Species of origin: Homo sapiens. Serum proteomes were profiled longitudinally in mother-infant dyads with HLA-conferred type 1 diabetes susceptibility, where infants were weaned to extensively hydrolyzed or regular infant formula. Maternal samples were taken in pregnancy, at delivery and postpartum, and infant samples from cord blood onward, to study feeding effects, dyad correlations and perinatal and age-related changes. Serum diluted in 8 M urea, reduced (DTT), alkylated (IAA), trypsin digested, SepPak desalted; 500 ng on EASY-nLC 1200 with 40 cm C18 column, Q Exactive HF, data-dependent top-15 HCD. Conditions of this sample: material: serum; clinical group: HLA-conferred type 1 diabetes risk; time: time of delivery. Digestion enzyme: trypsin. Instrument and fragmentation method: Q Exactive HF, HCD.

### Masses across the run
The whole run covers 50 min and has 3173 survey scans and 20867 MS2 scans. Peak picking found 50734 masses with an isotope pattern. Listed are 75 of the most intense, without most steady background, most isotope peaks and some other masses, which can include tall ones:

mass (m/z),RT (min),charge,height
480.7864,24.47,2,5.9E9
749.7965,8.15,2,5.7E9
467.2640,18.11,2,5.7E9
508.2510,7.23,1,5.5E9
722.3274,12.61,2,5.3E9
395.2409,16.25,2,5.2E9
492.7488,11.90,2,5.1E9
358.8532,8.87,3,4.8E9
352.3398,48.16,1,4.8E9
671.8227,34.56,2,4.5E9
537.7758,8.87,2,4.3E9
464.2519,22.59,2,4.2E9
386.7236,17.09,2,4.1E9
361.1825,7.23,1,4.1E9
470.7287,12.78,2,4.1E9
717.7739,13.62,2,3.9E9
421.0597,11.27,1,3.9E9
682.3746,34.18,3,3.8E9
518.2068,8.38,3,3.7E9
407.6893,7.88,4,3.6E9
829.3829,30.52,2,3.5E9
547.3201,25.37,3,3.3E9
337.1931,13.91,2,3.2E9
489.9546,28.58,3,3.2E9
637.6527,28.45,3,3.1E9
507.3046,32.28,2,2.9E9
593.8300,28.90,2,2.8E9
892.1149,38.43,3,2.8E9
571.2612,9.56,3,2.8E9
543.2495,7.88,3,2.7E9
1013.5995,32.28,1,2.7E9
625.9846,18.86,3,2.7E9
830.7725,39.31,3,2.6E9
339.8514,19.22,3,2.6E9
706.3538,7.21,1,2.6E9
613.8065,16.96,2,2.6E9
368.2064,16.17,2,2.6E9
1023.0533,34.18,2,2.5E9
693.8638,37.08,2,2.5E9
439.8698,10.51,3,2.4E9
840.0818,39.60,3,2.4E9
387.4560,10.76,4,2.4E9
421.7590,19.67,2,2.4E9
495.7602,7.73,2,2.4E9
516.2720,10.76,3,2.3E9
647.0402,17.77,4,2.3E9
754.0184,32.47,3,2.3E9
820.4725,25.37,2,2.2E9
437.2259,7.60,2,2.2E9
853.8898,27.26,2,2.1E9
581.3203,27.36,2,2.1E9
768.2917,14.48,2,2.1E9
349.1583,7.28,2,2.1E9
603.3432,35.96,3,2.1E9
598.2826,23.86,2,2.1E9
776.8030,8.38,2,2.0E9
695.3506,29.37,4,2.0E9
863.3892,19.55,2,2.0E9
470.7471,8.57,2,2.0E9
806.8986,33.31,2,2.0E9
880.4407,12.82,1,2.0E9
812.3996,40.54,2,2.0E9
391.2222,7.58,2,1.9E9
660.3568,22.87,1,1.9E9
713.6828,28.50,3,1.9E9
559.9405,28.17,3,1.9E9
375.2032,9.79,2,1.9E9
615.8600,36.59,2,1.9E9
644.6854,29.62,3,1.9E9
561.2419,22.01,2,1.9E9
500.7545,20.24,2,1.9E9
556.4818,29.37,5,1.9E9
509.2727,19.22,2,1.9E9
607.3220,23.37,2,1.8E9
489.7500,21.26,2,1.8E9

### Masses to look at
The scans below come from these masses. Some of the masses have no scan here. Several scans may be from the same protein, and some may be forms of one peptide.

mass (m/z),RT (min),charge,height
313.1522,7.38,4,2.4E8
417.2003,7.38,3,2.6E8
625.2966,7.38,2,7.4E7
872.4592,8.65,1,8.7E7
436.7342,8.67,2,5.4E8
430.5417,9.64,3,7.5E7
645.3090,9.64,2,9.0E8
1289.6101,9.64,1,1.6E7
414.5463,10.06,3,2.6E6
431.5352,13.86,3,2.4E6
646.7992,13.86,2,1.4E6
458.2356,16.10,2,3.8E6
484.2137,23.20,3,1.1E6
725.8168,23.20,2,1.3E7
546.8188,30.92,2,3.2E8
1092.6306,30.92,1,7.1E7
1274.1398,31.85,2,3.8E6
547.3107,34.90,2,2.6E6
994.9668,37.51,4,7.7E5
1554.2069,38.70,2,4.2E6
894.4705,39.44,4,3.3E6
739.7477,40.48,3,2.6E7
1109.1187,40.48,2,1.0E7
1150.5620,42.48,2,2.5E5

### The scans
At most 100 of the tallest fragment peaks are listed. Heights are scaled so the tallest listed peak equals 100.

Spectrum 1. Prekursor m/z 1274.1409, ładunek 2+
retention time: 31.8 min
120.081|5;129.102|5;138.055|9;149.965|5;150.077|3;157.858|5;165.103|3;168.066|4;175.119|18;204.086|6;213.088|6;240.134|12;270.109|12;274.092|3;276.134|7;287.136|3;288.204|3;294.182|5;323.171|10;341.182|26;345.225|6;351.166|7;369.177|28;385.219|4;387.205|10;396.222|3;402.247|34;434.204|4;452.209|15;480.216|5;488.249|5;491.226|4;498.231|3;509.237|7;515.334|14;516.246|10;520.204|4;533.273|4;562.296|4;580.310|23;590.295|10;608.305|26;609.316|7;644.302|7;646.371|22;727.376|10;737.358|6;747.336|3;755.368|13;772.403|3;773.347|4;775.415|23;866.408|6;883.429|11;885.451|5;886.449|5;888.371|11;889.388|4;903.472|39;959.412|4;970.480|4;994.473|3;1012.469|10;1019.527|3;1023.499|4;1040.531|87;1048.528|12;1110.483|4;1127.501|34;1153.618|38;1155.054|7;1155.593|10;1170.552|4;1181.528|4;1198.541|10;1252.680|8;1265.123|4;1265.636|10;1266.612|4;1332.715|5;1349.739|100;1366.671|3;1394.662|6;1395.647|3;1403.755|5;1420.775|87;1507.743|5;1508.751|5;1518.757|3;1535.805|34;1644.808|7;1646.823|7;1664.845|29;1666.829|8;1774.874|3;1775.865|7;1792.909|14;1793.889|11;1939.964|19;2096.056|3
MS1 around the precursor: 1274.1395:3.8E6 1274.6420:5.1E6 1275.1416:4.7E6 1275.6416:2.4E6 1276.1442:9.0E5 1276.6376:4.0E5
Likeliest peptide: [-17.0265]-QKPDGVFQEDAPVIHQEMIGGLR 0.99
Protein: Complement C3 (C3, P01024)
Peak identities: 1349.739 (y12), 1420.775 (y13), 1040.531 (y9), 903.472 (y8), 1153.618 (y10), 402.247 (y4), 1127.501 (b10), 1535.805 (y14), 1664.845 (y15), 369.177 (int. PDGV), 608.305 (b6), 341.182 (int. KPD), 580.310 (a6), 775.415 (y7), 646.371 (y6), 1939.964 (y17), 175.119 (y1), 1792.909 (y16), 515.334 (y5), 755.368 (b7), 270.109 (int. PDG), 240.134 (b2), 1048.528 (y19++), 883.429 (b8), 516.246 (int. PDGVF), 590.295 (b6-H2O), 1198.541 (b11), 1012.469 (b9), 1265.636 (prec-NH3++), 727.376 (a7), 1252.680 (y11), 276.134 (int. FQ), 1646.823 (y15-H2O), 1644.808 (b15), 1775.865 (y16-NH3), 644.302 (int. PDGVFQ), 509.237 (b5), 345.225 (y3), 737.358 (b7-H2O), 1394.662 (b13), 866.408 (b8-NH3), 213.088 (int. PD), 1508.751 (b14 isotope), 886.449 (y8-NH3), 1403.755 (y13-NH3), 1507.743 (b14), 120.081 (F immonium), 1332.715 (y12-NH3), 1110.483 (b10-NH3), 1023.499 (y9-NH3), 434.204 (b4-H2O), 520.204 (int. FQED), 385.219 (y4-NH3), 1265.123 (prec-H2O++), 491.226 (b5-H2O), 970.480 (y17++), 288.204 (y2), 994.473 (b9-H2O), 2096.056 (y19), 1366.671 (a13)

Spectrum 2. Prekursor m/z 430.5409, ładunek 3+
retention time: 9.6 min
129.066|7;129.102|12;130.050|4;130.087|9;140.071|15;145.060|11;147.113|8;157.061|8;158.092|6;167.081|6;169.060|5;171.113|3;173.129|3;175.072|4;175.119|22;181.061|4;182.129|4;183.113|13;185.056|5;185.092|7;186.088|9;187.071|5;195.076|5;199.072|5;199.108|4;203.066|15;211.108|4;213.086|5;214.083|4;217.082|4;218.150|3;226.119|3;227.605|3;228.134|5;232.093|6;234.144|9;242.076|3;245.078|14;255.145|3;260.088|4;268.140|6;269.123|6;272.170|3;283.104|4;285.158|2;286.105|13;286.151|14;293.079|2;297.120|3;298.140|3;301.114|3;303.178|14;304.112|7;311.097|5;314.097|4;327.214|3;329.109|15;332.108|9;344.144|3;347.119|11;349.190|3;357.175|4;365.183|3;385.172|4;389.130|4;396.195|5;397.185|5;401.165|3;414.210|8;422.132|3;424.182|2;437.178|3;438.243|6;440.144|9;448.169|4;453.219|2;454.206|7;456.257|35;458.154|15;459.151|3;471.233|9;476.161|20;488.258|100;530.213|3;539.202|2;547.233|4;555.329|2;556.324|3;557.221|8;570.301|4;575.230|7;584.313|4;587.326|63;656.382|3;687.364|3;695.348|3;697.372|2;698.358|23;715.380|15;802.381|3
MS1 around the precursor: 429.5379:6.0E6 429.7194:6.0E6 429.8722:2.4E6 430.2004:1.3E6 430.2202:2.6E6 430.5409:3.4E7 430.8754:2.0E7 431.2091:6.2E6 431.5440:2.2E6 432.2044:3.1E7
Likeliest peptide: SGSDEVQVGQQR 0.99
Protein: Complement C3 (C3, P01024)
Peak identities: 488.258 (y4), 587.326 (y5), 698.358 (y6-NH3), 175.119 (y1), 476.161 (b5), 203.066 (int. SD), 458.154 (b5-H2O), 329.109 (b4-H2O), 715.380 (y6), 303.178 (y2), 245.078 (int. DE), 286.151 (y2-NH3), 347.119 (b4), 145.060 (b2), 471.233 (y4-NH3), 332.108 (int. SDE), 186.088 (int. GQ), 414.210 (y3-NH3), 557.221 (b6-H2O), 575.230 (b6), 158.092 (y1-NH3), 232.093 (b3), 185.056 (int. SD-H2O), 228.134 (int. VQ), 217.082 (int. DE-CO), 175.072 (int. SD-CO), 314.097 (int. SDE-H2O), 448.169 (a5), 214.083 (b3-H2O), 389.130 (int. GSDE), 570.301 (y5-NH3), 547.233 (a6), 357.175 (int. EVQ), 260.088 (int. GSD), 344.144 (int. DEV), 242.076 (int. GSD-H2O)

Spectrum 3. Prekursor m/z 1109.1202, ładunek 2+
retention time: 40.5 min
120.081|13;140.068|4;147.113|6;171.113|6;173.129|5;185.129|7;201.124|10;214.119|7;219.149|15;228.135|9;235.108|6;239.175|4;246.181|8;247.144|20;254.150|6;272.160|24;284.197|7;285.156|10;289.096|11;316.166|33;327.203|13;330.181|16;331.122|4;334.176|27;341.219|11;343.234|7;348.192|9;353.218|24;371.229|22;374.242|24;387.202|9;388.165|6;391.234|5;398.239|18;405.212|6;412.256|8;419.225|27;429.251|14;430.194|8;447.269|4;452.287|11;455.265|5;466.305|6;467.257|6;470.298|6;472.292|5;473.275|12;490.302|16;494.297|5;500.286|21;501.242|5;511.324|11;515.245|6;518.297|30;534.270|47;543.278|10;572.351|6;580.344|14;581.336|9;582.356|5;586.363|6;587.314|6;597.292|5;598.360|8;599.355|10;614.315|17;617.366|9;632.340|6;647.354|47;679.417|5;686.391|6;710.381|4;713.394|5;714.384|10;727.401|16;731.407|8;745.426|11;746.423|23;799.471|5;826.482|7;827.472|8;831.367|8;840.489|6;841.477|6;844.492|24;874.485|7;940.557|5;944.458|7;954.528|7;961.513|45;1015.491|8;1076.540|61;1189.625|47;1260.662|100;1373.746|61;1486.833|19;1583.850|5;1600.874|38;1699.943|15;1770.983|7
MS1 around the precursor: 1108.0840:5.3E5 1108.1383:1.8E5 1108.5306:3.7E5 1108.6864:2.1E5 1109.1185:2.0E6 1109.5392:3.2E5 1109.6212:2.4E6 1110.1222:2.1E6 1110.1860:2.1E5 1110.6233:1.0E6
Likeliest peptide: VFSLAVNLIAIDSQVLC[+57.0215]GAVK 0.99
Protein: Complement C3 (C3, P01024)
Peak identities: 1260.662 (y12), 1076.540 (y10), 1373.746 (y13), 1189.625 (y11), 534.270 (y5), 647.354 (y6), 961.513 (y9), 1600.874 (y15), 316.166 (b3-H2O), 518.297 (b5), 334.176 (b3), 844.492 (b8), 272.160 (int. SLA), 374.242 (y4), 746.423 (y7), 371.229 (int. SLAV), 500.286 (b5-H2O), 247.144 (b2), 1486.833 (y14), 398.239 (int. LAVN), 330.181 (int. FSL-H2O), 490.302 (a5), 1699.943 (y16), 219.149 (a2), 429.251 (b4-H2O), 120.081 (F immonium), 327.203 (int. VNL), 289.096 (int. C[+57.0215]GA), 341.219 (int. NLI), 285.156 (int. AVN), 201.124 (int. SL), 714.384 (b7-NH3), 599.355 (b6-H2O), 617.366 (b6), 348.192 (int. FSL), 228.135 (int. NL), 827.472 (b8-NH3), 412.256 (int. NLIA), 430.194 (int. DSQV), 246.181 (y2), 731.407 (b7), 214.119 (int. VN), 185.129 (int. LA), 1770.983 (y17), 874.485 (y8), 826.482 (b8-H2O), 284.197 (int. LAV), 147.113 (y1), 254.150 (int. SLA-H2O), 841.477 (y16-H2O++), 235.108 (int. FS), 388.165 (int. C[+57.0215]GAV), 171.113 (int. AV), 1583.850 (y15-NH3), 940.557 (b9-NH3), 713.394 (b7-H2O), 173.129 (int. SL-CO), 331.122 (int. DSQ)

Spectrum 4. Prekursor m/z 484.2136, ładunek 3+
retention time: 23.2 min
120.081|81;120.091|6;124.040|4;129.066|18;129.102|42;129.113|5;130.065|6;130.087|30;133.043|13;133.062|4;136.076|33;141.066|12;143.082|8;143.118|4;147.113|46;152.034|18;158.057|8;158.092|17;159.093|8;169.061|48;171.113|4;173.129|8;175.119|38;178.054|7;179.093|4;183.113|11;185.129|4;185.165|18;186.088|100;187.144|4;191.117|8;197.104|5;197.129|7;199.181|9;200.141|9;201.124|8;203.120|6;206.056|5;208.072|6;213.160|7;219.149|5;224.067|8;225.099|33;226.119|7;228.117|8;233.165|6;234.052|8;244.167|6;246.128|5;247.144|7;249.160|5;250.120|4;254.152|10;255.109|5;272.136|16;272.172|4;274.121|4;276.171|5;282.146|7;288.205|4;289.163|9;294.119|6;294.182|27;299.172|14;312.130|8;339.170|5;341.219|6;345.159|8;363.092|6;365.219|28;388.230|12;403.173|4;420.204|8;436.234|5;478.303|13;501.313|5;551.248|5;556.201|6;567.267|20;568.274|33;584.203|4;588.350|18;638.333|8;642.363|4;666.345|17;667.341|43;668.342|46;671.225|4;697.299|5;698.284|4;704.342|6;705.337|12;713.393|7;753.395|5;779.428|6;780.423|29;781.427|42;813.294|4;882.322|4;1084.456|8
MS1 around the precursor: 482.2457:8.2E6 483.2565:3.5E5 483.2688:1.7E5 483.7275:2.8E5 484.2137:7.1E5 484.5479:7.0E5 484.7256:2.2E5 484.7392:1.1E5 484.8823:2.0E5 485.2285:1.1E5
Likeliest peptide: [+43.0058]-VSHSEDDC[+57.0215]LAFK 0.85
Protein: Complement C3 (C3, P01024)
Peak identities: 120.081 (F immonium), 147.113 (y1), 129.102 (y1-H2O), 130.087 (y1-NH3), 365.219 (y3), 294.182 (y2), 133.043 (C(cam) immonium), 478.303 (y4), 183.113 (y3++), 345.159 (int. C[+57.0215]LA), 638.333 (y5), 312.130 (int. SHS), 143.082 (b1), 1084.456 (y9), 294.119 (int. SHS-H2O), 276.171 (y2-H2O), 813.294 (b7)

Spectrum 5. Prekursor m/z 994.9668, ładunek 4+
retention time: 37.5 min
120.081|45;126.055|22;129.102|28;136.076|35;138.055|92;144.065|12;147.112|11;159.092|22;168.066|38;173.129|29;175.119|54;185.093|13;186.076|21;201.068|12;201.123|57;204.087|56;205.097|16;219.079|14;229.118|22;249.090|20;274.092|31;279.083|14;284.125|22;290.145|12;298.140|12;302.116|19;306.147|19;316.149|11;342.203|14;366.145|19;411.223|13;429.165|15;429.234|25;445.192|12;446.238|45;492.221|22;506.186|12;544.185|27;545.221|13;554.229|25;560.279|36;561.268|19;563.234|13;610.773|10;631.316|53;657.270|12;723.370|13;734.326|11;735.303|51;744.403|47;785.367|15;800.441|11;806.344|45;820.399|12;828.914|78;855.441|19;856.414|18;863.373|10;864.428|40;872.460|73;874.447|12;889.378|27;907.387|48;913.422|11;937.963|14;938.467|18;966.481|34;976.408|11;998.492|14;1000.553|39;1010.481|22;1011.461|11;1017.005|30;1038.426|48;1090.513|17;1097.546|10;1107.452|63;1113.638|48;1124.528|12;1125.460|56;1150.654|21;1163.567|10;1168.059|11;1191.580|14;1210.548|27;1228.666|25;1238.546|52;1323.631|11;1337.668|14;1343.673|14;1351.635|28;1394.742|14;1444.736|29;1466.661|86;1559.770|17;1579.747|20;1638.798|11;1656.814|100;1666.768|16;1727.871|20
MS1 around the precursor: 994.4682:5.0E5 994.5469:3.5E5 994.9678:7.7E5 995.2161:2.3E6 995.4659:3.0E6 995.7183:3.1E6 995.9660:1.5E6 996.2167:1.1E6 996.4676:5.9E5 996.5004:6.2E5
Likeliest peptide: YRGDQDATMSILDISMM[+15.9949]TGFAPDTDDLKQLANGVDR 0.80 / YRGDQDATMSILDISM[+15.9949]MTGFAPDTDDLKQLANGVDR 0.20
Protein: Complement C3 (C3, P01024)
Peak identities (best match): 1656.814 (y15), 1466.661 (b13), 828.914 (y15++), 872.460 (y8), 1107.452 (b10-H2O), 201.123 (int. SI), 1125.460 (b10), 175.119 (y1), 631.316 (y6), 1238.546 (b11), 735.303 (b6), 907.387 (b8), 1113.638 (y10), 1038.426 (b9), 744.403 (y7), 446.238 (y4), 806.344 (b7), 120.081 (F immonium), 864.428 (y16++), 1000.553 (y9), 560.279 (y5), 136.076 (Y immonium), 966.481 (y18++), 1017.005 (y19++), 1444.736 (y13), 173.129 (int. SI-CO), 1351.635 (b12), 889.378 (b8-H2O), 1210.548 (a11), 544.185 (int. PDTDD), 1228.666 (y11), 429.234 (int. SILD), 554.229 (b10-H2O++), 284.125 (int. APD), 229.118 (int. LD), 492.221 (b4), 1579.747 (b14), 1727.871 (y16), 249.090 (int. M[+15.9949]T), 306.147 (int. TGF), 855.441 (y8-NH3), 938.467 (y17++ isotope), 1090.513 (y20++), 1559.770 (y14), 205.097 (int. GF), 1666.768 (b15), 1343.673 (y12), 219.079 (int. MS), 937.963 (y17++), 342.203 (int. ILD), 279.083 (int. MM[+15.9949]), 563.234 (b10++), 820.399 (y15-NH3++), 445.192 (b8-H2O++), 201.068 (int. MS-H2O), 657.270 (int. PDTDDL), 298.140 (int. DIS-H2O), 290.145 (y2), 1323.631 (a12), 316.149 (int. DIS), 1638.798 (y15-H2O), 610.773 (b11-H2O++)

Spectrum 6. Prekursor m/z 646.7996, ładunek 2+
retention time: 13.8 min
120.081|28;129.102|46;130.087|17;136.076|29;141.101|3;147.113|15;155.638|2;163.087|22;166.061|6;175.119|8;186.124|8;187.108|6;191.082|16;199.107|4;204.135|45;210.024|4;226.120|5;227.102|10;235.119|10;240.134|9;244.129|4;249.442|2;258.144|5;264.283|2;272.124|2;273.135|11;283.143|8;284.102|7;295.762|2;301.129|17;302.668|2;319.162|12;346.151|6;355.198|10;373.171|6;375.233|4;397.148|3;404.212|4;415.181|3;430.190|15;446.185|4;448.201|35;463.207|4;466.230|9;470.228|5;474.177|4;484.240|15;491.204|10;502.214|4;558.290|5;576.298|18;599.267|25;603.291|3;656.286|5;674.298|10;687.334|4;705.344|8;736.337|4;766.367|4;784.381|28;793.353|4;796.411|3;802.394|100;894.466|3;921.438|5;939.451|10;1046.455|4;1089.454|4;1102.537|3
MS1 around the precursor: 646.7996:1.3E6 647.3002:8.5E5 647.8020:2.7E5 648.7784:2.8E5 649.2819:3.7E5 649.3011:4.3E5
Likeliest peptide: [+43.0058]-FYHPEKEDGK 0.90
Protein: Complement C3 (C3, P01024)
Peak identities: 802.394 (y7), 129.102 (y1-H2O), 204.135 (y2), 448.201 (y4), 136.076 (Y immonium), 120.081 (F immonium), 784.381 (y7-H2O), 599.267 (int. PEKED), 163.087 (a1), 576.298 (y5), 130.087 (y1-NH3), 301.129 (int. YH), 191.082 (b1), 147.113 (y1), 484.240 (int. PEKE), 430.190 (y4-H2O), 319.162 (y3), 273.135 (int. YH-CO), 939.451 (y8), 491.204 (b3), 235.119 (int. HP), 227.102 (int. PE), 355.198 (int. PEK), 240.134 (int. EK-H2O), 186.124 (y2-H2O), 705.344 (y6), 373.171 (int. KED), 187.108 (y2-NH3), 921.438 (y8-H2O), 258.144 (int. EK), 656.286 (int. PEKEDG), 470.228 (y8++), 558.290 (y5-H2O), 463.207 (a3), 502.214 (int. EKED), 687.334 (y6-H2O), 199.107 (int. PE-CO), 1089.454 (b8)

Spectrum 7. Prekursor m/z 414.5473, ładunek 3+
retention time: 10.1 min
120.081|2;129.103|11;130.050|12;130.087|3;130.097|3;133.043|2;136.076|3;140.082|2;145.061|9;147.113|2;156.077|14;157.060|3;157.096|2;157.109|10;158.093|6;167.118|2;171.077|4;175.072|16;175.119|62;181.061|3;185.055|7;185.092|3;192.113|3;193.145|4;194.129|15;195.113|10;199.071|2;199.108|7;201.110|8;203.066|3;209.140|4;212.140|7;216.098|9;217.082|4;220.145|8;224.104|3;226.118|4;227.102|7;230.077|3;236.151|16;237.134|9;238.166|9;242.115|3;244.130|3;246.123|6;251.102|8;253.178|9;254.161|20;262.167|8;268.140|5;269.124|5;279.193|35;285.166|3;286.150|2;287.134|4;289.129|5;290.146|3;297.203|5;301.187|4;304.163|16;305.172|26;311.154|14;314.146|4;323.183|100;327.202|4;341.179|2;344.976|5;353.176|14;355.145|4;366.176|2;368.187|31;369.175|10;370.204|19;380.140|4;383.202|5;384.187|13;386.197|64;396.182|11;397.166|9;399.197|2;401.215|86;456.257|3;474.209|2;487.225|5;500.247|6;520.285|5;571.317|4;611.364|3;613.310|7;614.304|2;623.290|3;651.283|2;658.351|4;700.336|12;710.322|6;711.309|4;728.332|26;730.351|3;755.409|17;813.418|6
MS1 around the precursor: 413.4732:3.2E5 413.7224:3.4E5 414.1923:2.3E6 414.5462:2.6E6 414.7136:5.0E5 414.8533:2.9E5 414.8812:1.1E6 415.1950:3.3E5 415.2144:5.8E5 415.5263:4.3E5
Likeliest peptide: D[+14.0157]SNRPSGIPER 0.45 / DSNR[+14.0157]PSGIPER 0.40
Protein: Immunoglobulin lambda variable 3-9 (IGLV3-9, A0A075B6K5) (or a close relative)
Peak identities (best match): 401.215 (y3), 175.119 (y1), 728.332 (b7), 755.409 (y7), 304.163 (y2), 384.187 (y3-NH3), 700.336 (a7), 157.109 (y1-H2O), 201.110 (y3++), 158.093 (y1-NH3), 710.322 (b7-H2O), 487.225 (b4), 383.202 (y3-H2O), 571.317 (y5), 217.082 (b2), 711.309 (b7-NH3), 658.351 (y6), 287.134 (y2-NH3), 224.104 (int. PSG-H2O), 242.115 (int. PSG), 456.257 (y8++), 199.071 (b2-H2O), 286.150 (y2-H2O)

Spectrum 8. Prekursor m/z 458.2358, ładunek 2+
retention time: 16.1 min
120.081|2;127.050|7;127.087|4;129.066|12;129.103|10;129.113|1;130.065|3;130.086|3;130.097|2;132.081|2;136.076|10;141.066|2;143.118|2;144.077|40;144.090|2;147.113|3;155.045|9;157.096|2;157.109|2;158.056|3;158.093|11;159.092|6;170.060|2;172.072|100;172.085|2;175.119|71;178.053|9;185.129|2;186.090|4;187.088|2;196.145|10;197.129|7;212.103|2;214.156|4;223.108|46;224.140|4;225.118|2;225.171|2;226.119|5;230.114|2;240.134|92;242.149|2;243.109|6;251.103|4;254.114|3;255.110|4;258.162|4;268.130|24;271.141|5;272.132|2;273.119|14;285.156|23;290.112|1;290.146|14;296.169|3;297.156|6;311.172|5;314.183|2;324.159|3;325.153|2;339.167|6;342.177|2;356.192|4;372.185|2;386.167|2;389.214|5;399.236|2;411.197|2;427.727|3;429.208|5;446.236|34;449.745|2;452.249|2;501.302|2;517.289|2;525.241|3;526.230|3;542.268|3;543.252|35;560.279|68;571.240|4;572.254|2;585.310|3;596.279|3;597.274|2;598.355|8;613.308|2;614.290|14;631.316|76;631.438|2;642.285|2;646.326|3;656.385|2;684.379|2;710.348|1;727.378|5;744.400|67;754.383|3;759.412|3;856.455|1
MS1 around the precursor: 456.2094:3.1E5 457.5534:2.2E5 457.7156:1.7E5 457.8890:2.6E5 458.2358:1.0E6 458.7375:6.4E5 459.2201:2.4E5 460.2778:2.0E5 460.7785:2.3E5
Likeliest peptide: [+43.0058]-QLANGVDR 0.90
Protein: Complement C3 (C3, P01024)
Peak identities: 172.072 (b1), 631.316 (y6), 175.119 (y1), 560.279 (y5), 744.400 (y7), 144.077 (a1), 543.252 (y5-NH3), 446.236 (y4), 268.130 (b2-NH3), 285.156 (b2), 273.119 (y2-NH3), 290.146 (y2), 614.290 (y6-NH3), 158.093 (y1-NH3), 129.103 (int. GV-CO), 243.109 (int. ANG), 339.167 (b3-NH3), 271.141 (int. NGV), 429.208 (y4-NH3), 727.378 (y7-NH3), 389.214 (y3), 356.192 (b3), 542.268 (y5-H2O), 157.109 (y1-H2O), 613.308 (y6-H2O), 185.129 (int. LA), 386.167 (int. NGVD), 372.185 (y3-NH3), 342.177 (int. ANGV), 157.096 (int. GV), 129.113 (R immonium)

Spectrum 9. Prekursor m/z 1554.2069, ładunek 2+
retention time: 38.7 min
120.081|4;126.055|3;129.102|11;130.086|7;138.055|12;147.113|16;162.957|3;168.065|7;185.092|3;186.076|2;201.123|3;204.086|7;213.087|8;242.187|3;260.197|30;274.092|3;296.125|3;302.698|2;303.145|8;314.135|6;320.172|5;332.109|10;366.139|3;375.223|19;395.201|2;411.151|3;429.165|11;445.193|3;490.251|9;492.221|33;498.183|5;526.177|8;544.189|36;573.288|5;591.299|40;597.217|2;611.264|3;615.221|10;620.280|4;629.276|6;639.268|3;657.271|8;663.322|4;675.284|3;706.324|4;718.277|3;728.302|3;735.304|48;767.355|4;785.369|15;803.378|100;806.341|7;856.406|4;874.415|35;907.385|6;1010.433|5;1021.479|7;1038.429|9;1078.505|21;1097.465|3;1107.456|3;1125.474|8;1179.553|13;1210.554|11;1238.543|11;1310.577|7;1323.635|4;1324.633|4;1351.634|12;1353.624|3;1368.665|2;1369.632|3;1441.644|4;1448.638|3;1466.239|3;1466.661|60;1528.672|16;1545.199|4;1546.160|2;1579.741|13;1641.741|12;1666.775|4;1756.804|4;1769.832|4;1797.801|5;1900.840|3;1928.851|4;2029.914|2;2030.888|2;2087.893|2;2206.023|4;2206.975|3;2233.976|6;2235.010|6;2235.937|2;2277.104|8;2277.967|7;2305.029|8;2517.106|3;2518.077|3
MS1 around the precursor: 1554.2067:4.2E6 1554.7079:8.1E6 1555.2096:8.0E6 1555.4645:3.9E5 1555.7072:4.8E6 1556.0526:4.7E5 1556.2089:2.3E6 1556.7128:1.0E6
Likeliest peptide: YRGDQDATMSILDISMMTGFAPDTDDLK 0.99
Protein: Complement C3 (C3, P01024)
Peak identities: 803.378 (y7), 1466.661 (b13), 735.304 (b6), 591.299 (y5), 544.189 (int. PDTDD), 874.415 (y8), 492.221 (b4), 260.197 (y2), 1078.505 (y10), 375.223 (y3), 147.113 (y1), 1528.672 (y14), 785.369 (y7-H2O), 1179.553 (y11), 1579.741 (b14), 1641.741 (y15), 1351.634 (b12), 429.165 (int. PDTD), 1238.543 (b11), 129.102 (y1-H2O), 1210.554 (a11), 332.109 (int. DTD), 1038.429 (b9), 490.251 (y4), 657.271 (int. PDTDDL), 2305.029 (b21), 303.145 (b2-NH3), 213.087 (int. PD), 1125.474 (b10), 1021.479 (y9), 1310.577 (y12), 806.341 (b7), 130.086 (y1-NH3), 2233.976 (b20), 314.135 (int. PDT), 907.385 (b8), 1010.433 (a9), 320.172 (b2), 573.288 (y5-H2O), 1797.801 (b16), 1324.633 (a12 isotope), 1441.644 (y13), 706.324 (y6), 856.406 (y8-H2O), 1928.851 (b17), 1323.635 (a12), 120.081 (F immonium), 1666.775 (b15), 620.280 (b5), 1545.199 (prec-H2O++), 1448.638 (b13-H2O), 1107.456 (b10-H2O), 445.193 (int. TDDL), 201.123 (int. SI), 185.092 (int. PD-CO), 242.187 (y2-H2O), 2517.106 (b23), 296.125 (int. PDT-H2O), 718.277 (b6-NH3), 1097.465 (a10), 2029.914 (b18)

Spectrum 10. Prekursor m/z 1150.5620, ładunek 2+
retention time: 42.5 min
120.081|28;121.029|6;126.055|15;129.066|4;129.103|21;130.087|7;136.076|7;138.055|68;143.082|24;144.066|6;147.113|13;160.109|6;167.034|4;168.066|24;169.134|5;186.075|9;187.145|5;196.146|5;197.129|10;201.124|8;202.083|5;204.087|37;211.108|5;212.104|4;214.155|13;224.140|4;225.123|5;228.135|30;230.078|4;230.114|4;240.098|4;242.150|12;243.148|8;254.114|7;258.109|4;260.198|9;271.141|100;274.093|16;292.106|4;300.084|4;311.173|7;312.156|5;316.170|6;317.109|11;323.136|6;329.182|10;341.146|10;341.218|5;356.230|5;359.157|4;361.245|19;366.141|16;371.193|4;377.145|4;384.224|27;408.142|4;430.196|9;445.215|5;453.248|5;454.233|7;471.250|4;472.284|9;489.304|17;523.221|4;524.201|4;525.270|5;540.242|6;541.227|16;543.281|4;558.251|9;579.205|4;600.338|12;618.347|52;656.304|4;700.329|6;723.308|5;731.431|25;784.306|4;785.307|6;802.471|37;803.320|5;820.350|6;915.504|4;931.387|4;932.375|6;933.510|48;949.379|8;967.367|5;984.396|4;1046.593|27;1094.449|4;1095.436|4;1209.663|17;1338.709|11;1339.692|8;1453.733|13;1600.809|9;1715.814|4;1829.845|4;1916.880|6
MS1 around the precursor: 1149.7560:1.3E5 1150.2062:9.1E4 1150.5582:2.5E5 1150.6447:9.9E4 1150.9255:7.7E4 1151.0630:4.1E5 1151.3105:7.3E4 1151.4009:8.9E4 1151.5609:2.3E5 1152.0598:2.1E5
Likeliest peptide: [+43.0058]-VQLSNDFDEYIMAIEQTIK 0.85
Protein: Complement C3 (C3, P01024)
Peak identities: 271.141 (b2), 618.347 (y5), 933.510 (y8), 802.471 (y7), 120.081 (F immonium), 1046.593 (y9), 384.224 (b3), 731.431 (y6), 143.082 (b1), 129.103 (y1-H2O), 361.245 (y3), 489.304 (y4), 1209.663 (y10), 147.113 (y1), 1453.733 (y12), 214.155 (int. QL-CO), 242.150 (int. QL), 600.338 (y5-H2O), 317.109 (int. SND), 1338.709 (y11), 341.146 (int. EQT-H2O), 329.182 (int. QLS), 472.284 (y4-NH3), 1600.809 (y13), 430.196 (int. LSND), 260.198 (y2), 243.148 (a2), 201.124 (int. LS), 254.114 (b2-NH3), 454.233 (b4-NH3), 130.087 (y1-NH3), 311.173 (int. QLS-H2O), 136.076 (Y immonium), 316.170 (int. IMA), 1916.880 (y16), 700.329 (b6), 202.083 (int. SN), 356.230 (a3), 453.248 (b4-H2O), 445.215 (int. MAIE), 1715.814 (y14), 258.109 (int. EQ), 240.098 (int. EQ-H2O), 408.142 (int. DEY), 377.145 (int. NDF), 359.157 (int. EQT), 915.504 (y8-H2O), 230.078 (int. ND), 1829.845 (y15), 212.104 (int. QT-H2O), 371.193 (int. IEQ), 230.114 (int. QT)

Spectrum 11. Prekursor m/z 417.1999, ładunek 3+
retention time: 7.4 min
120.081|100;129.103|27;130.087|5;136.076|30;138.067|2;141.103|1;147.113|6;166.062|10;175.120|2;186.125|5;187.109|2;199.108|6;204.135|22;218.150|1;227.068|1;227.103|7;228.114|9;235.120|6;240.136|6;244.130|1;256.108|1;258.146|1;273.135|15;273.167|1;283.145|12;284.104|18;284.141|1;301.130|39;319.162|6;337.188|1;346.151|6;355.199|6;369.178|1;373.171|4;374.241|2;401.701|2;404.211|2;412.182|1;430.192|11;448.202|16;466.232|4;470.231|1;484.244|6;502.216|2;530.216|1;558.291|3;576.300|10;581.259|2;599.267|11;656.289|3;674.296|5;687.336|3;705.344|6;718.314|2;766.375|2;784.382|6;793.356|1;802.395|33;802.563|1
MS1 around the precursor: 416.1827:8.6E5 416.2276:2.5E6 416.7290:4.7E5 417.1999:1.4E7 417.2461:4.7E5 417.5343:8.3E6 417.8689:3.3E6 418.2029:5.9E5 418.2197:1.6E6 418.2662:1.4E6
Compared with scan 6, this peptide measures about 43.01 Da lighter. The peaks in common include that scan's y1, y2, y3, y5, y6 and y8++. Shifted by that mass: scan 6's b3 to 448.202.
Likeliest peptide: FYHPEKEDGK 0.99
Protein: Complement C3 (C3, P01024)
Peak identities: 120.081 (F immonium), 301.130 (int. YH), 802.395 (b6), 136.076 (Y immonium), 129.103 (y1-H2O), 204.135 (y2), 448.202 (b3), 273.135 (int. YH-CO), 283.145 (a2), 430.192 (b3-H2O), 599.267 (int. PEKED), 576.300 (y5), 227.103 (int. PE), 147.113 (y1), 319.162 (y3), 784.382 (b6-H2O), 705.344 (y6), 235.120 (int. HP), 484.244 (int. PEKE), 199.108 (int. PE-CO), 240.136 (int. EK-H2O), 355.199 (int. PEK), 186.125 (y2-H2O), 130.087 (y1-NH3), 674.296 (b5), 373.171 (int. KED), 687.336 (y6-H2O), 656.289 (b5-H2O), 558.291 (y5-H2O), 187.109 (y2-NH3), 401.701 (b6++), 502.216 (int. EKED), 258.146 (int. EK), 470.231 (y8++), 337.188 (int. PEK-H2O)

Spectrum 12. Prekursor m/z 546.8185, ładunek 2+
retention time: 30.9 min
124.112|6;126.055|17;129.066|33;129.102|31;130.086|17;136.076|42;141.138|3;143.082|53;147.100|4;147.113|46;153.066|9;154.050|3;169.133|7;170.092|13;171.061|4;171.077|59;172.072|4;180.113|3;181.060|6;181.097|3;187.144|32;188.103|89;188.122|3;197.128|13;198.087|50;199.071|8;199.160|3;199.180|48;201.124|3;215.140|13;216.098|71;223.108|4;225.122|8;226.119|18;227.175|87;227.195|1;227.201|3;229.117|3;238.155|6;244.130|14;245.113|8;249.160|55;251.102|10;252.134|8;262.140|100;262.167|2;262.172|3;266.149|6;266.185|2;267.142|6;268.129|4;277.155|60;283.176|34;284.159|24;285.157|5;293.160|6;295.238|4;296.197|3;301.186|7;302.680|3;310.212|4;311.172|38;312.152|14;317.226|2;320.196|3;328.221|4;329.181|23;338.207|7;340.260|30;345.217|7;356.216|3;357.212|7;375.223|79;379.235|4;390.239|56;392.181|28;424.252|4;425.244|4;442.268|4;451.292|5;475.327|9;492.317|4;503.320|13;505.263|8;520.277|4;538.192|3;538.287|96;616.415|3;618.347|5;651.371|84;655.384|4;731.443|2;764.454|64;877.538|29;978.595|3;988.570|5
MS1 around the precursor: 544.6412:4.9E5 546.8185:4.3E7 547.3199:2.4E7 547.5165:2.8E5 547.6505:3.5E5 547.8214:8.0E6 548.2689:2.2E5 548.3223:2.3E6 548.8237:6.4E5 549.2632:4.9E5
Likeliest peptide: NTLIIYLDK 0.99
Protein: Complement C3 (C3, P01024)
Peak identities: 262.140 (y2), 538.287 (y4), 188.103 (a2), 227.175 (int. LI), 651.371 (y5), 375.223 (y3), 216.098 (b2), 764.454 (y6), 277.155 (int. IY), 390.239 (int. IIY), 249.160 (int. IY-CO), 198.087 (b2-H2O), 199.180 (int. LI-CO), 147.113 (y1), 136.076 (Y immonium), 311.172 (b3-H2O), 187.144 (int. TL-CO), 129.102 (y1-H2O), 340.260 (int. LII), 877.538 (y7), 392.181 (int. YLD), 329.181 (b3), 130.086 (y1-NH3), 312.152 (b3-NH3), 244.130 (y2-H2O), 197.128 (int. TL-H2O), 503.320 (int. LIIY), 215.140 (int. TL), 505.263 (int. IYLD), 199.071 (b2-NH3), 245.113 (y2-NH3), 301.186 (a3), 357.212 (y3-H2O), 424.252 (b4-H2O), 328.221 (int. TLI), 520.277 (y4-H2O), 310.212 (int. TLI-H2O), 442.268 (b4), 425.244 (b4-NH3), 978.595 (y8), 201.124 (int. LD-CO), 229.117 (int. LD)

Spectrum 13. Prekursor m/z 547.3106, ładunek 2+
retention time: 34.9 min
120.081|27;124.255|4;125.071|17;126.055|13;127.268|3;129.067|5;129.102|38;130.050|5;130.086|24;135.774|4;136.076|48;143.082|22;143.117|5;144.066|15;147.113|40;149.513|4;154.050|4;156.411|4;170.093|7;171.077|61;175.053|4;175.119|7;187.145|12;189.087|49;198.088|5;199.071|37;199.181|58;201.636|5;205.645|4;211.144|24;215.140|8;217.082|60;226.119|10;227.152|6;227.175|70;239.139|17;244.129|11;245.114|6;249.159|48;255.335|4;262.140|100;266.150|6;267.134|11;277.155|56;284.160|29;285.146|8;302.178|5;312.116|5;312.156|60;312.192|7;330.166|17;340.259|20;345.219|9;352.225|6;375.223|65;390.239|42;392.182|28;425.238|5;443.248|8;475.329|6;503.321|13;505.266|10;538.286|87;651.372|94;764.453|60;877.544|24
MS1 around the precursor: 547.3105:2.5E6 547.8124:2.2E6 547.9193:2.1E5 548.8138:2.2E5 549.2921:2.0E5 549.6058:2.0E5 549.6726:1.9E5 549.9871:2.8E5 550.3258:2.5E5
Compared with scan 12, the neutral mass is about 0.98 Da heavier. Recurring here: scan 12's y1, y2, y3, y4, y5, y6 and y7. Shifted by that mass: scan 12's b2 to 217.082, b3 to 330.166, b4 to 443.248.
Likeliest peptide: N[+0.9840]TLIIYLDK 0.98
Protein: Complement C3 (C3, P01024)
Peak identities: 262.140 (y2), 651.372 (y5), 538.286 (y4), 227.175 (int. LI), 375.223 (y3), 312.156 (b3-H2O), 764.453 (y6), 217.082 (b2), 199.181 (int. LI-CO), 277.155 (int. IY), 189.087 (a2), 249.159 (int. IY-CO), 136.076 (Y immonium), 390.239 (int. IIY), 147.113 (y1), 129.102 (y1-H2O), 199.071 (b2-H2O), 392.182 (int. YLD), 877.544 (y7), 130.086 (y1-NH3), 340.259 (int. LII), 330.166 (b3), 503.321 (int. LIIY), 187.145 (int. TL-CO), 244.129 (y2-H2O), 505.266 (int. IYLD), 443.248 (b4), 215.140 (int. TL), 245.114 (y2-NH3), 425.238 (b4-H2O)

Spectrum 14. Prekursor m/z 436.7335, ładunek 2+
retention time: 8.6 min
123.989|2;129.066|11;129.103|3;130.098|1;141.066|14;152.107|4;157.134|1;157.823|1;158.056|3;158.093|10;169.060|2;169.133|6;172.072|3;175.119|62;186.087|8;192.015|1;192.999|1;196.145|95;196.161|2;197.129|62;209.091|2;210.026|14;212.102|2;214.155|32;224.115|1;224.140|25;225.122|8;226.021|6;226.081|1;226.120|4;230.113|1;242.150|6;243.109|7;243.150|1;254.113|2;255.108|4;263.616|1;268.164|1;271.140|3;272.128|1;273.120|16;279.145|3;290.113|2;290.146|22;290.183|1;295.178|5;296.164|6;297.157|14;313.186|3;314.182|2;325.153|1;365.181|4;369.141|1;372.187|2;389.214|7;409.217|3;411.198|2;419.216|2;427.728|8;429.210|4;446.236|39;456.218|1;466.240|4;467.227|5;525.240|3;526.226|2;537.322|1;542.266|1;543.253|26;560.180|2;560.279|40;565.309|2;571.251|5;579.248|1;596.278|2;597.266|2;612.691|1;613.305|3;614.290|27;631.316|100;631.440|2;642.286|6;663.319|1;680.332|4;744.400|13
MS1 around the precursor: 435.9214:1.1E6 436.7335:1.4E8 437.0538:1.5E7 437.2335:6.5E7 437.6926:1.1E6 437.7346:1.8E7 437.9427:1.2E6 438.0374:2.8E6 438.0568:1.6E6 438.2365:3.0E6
Compared with scan 8, the neutral mass is about 43.00 Da lighter. Recurring here: scan 8's y1, y2, y3, y4, y5, y6 and y7. Shifted by that mass: scan 8's b2 to 242.150, b3 to 313.186.
Likeliest peptide: QLANGVDR 0.99
Protein: Complement C3 (C3, P01024)
Peak identities: 631.316 (y6), 175.119 (y1), 560.279 (y5), 446.236 (y4), 214.155 (a2), 614.290 (y6-NH3), 543.253 (y5-NH3), 224.140 (b2-H2O), 290.146 (y2), 273.120 (y2-NH3), 744.400 (y7), 158.093 (y1-NH3), 427.728 (prec-H2O++), 225.122 (b2-NH3), 186.087 (int. AN), 243.109 (int. ANG), 389.214 (y3), 296.164 (b3-NH3), 242.150 (b2), 295.178 (b3-H2O), 467.227 (b5-NH3), 429.210 (y4-NH3), 680.332 (b7-H2O), 466.240 (b5-H2O), 172.072 (int. NG), 271.140 (int. NGV), 613.305 (y6-H2O), 313.186 (b3), 409.217 (b4-H2O), 372.187 (y3-NH3), 565.309 (b6-H2O), 542.266 (y5-H2O), 272.128 (y5-NH3++)

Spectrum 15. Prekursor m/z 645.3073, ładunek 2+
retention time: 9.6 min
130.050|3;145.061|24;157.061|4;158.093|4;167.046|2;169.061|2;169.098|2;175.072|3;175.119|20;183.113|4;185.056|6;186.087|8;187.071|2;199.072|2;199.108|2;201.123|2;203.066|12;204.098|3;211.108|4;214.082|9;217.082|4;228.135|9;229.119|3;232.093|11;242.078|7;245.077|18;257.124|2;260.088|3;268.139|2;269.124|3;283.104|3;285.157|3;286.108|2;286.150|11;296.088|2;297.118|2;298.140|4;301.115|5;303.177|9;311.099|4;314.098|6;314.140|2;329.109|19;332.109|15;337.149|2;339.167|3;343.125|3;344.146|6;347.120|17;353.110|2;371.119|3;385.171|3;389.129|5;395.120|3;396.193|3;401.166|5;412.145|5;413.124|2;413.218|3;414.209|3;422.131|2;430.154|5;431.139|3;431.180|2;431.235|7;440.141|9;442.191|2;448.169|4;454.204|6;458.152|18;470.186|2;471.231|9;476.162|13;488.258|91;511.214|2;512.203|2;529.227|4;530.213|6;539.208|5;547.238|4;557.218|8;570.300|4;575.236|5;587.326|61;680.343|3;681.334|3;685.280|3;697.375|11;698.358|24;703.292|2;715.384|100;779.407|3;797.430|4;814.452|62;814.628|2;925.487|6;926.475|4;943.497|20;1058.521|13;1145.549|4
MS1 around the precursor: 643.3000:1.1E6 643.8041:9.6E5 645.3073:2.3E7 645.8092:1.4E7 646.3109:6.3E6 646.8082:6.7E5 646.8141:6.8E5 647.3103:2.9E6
The same neutral mass as scan 2, in a different charge state and at about the same time. Recurring here: that scan's b4, b5, b6, y1, y2, y4, y5 and y6.
Likeliest peptide: SGSDEVQVGQQR 0.99
Protein: Complement C3 (C3, P01024)
Peak identities: 715.384 (y6), 488.258 (y4), 814.452 (y7), 587.326 (y5), 145.061 (b2), 698.358 (y6-NH3), 175.119 (y1), 943.497 (y8), 329.109 (b4-H2O), 458.152 (b5-H2O), 245.077 (int. DE), 347.120 (b4), 332.109 (int. SDE), 476.162 (b5), 1058.521 (y9), 203.066 (int. SD), 232.093 (b3), 286.150 (y2-NH3), 303.177 (y2), 214.082 (b3-H2O), 471.231 (y4-NH3), 228.135 (int. VQ), 557.218 (b6-H2O), 186.087 (int. GQ), 242.078 (int. GSD-H2O), 431.235 (y3), 925.487 (y8-H2O), 344.146 (int. DEV), 314.098 (int. SDE-H2O), 185.056 (int. SD-H2O), 575.236 (b6), 389.129 (int. GSDE), 570.300 (y5-NH3), 211.108 (int. EV-H2O), 1145.549 (y10), 797.430 (y7-NH3), 926.475 (y8-NH3), 217.082 (int. DE-CO), 547.238 (a6), 448.169 (a5), 158.093 (y1-NH3), 175.072 (int. SD-CO), 229.119 (int. EV), 414.209 (y3-NH3), 285.157 (int. QVG), 204.098 (a3), 260.088 (int. GSD), 685.280 (b7-H2O), 201.123 (int. EV-CO), 703.292 (b7), 257.124 (int. QQ), 431.180 (int. SDEV)

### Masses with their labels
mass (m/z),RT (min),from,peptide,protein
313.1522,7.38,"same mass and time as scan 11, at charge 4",FYHPEKEDGK,C3
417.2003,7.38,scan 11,FYHPEKEDGK,C3
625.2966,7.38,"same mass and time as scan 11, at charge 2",FYHPEKEDGK,C3
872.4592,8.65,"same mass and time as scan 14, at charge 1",QLANGVDR,C3
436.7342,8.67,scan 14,QLANGVDR,C3
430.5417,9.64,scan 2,SGSDEVQVGQQR,C3
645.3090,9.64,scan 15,SGSDEVQVGQQR,C3
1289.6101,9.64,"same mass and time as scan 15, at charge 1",SGSDEVQVGQQR,C3
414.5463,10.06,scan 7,D[+14.0157]SNRPSGIPER (site uncertain),IGLV3-9 (or a close relative)
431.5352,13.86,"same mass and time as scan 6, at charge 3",[+43.0058]-FYHPEKEDGK,C3
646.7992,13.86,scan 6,[+43.0058]-FYHPEKEDGK,C3
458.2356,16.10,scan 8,[+43.0058]-QLANGVDR,C3
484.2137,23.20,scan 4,[+43.0058]-VSHSEDDC[+57.0215]LAFK,C3
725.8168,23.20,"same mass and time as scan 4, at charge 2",[+43.0058]-VSHSEDDC[+57.0215]LAFK,C3
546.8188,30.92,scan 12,NTLIIYLDK,C3
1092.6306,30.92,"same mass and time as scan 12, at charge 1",NTLIIYLDK,C3
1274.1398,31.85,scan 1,[-17.0265]-QKPDGVFQEDAPVIHQEMIGGLR,C3
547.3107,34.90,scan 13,N[+0.9840]TLIIYLDK,C3
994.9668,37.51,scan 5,YRGDQDATMSILDISMM[+15.9949]TGFAPDTDDLKQLANGVDR (site uncertain),C3
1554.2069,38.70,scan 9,YRGDQDATMSILDISMMTGFAPDTDDLK,C3
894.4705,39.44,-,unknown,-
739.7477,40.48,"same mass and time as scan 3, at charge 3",VFSLAVNLIAIDSQVLC[+57.0215]GAVK,C3
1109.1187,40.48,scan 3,VFSLAVNLIAIDSQVLC[+57.0215]GAVK,C3
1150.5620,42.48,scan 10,[+43.0058]-VQLSNDFDEYIMAIEQTIK,C3

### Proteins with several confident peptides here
- Scans 1, 2, 3, 4, 5, 6, 8, 9, 10, 11, 12, 13, 14 and 15: 10 peptides of Complement C3 (C3, P01024). These scans cover residues 1085-1105, 1112-1134, 1392-1427, 1442-1462, 1492-1501 and 1552-1582 of its 1663 residues.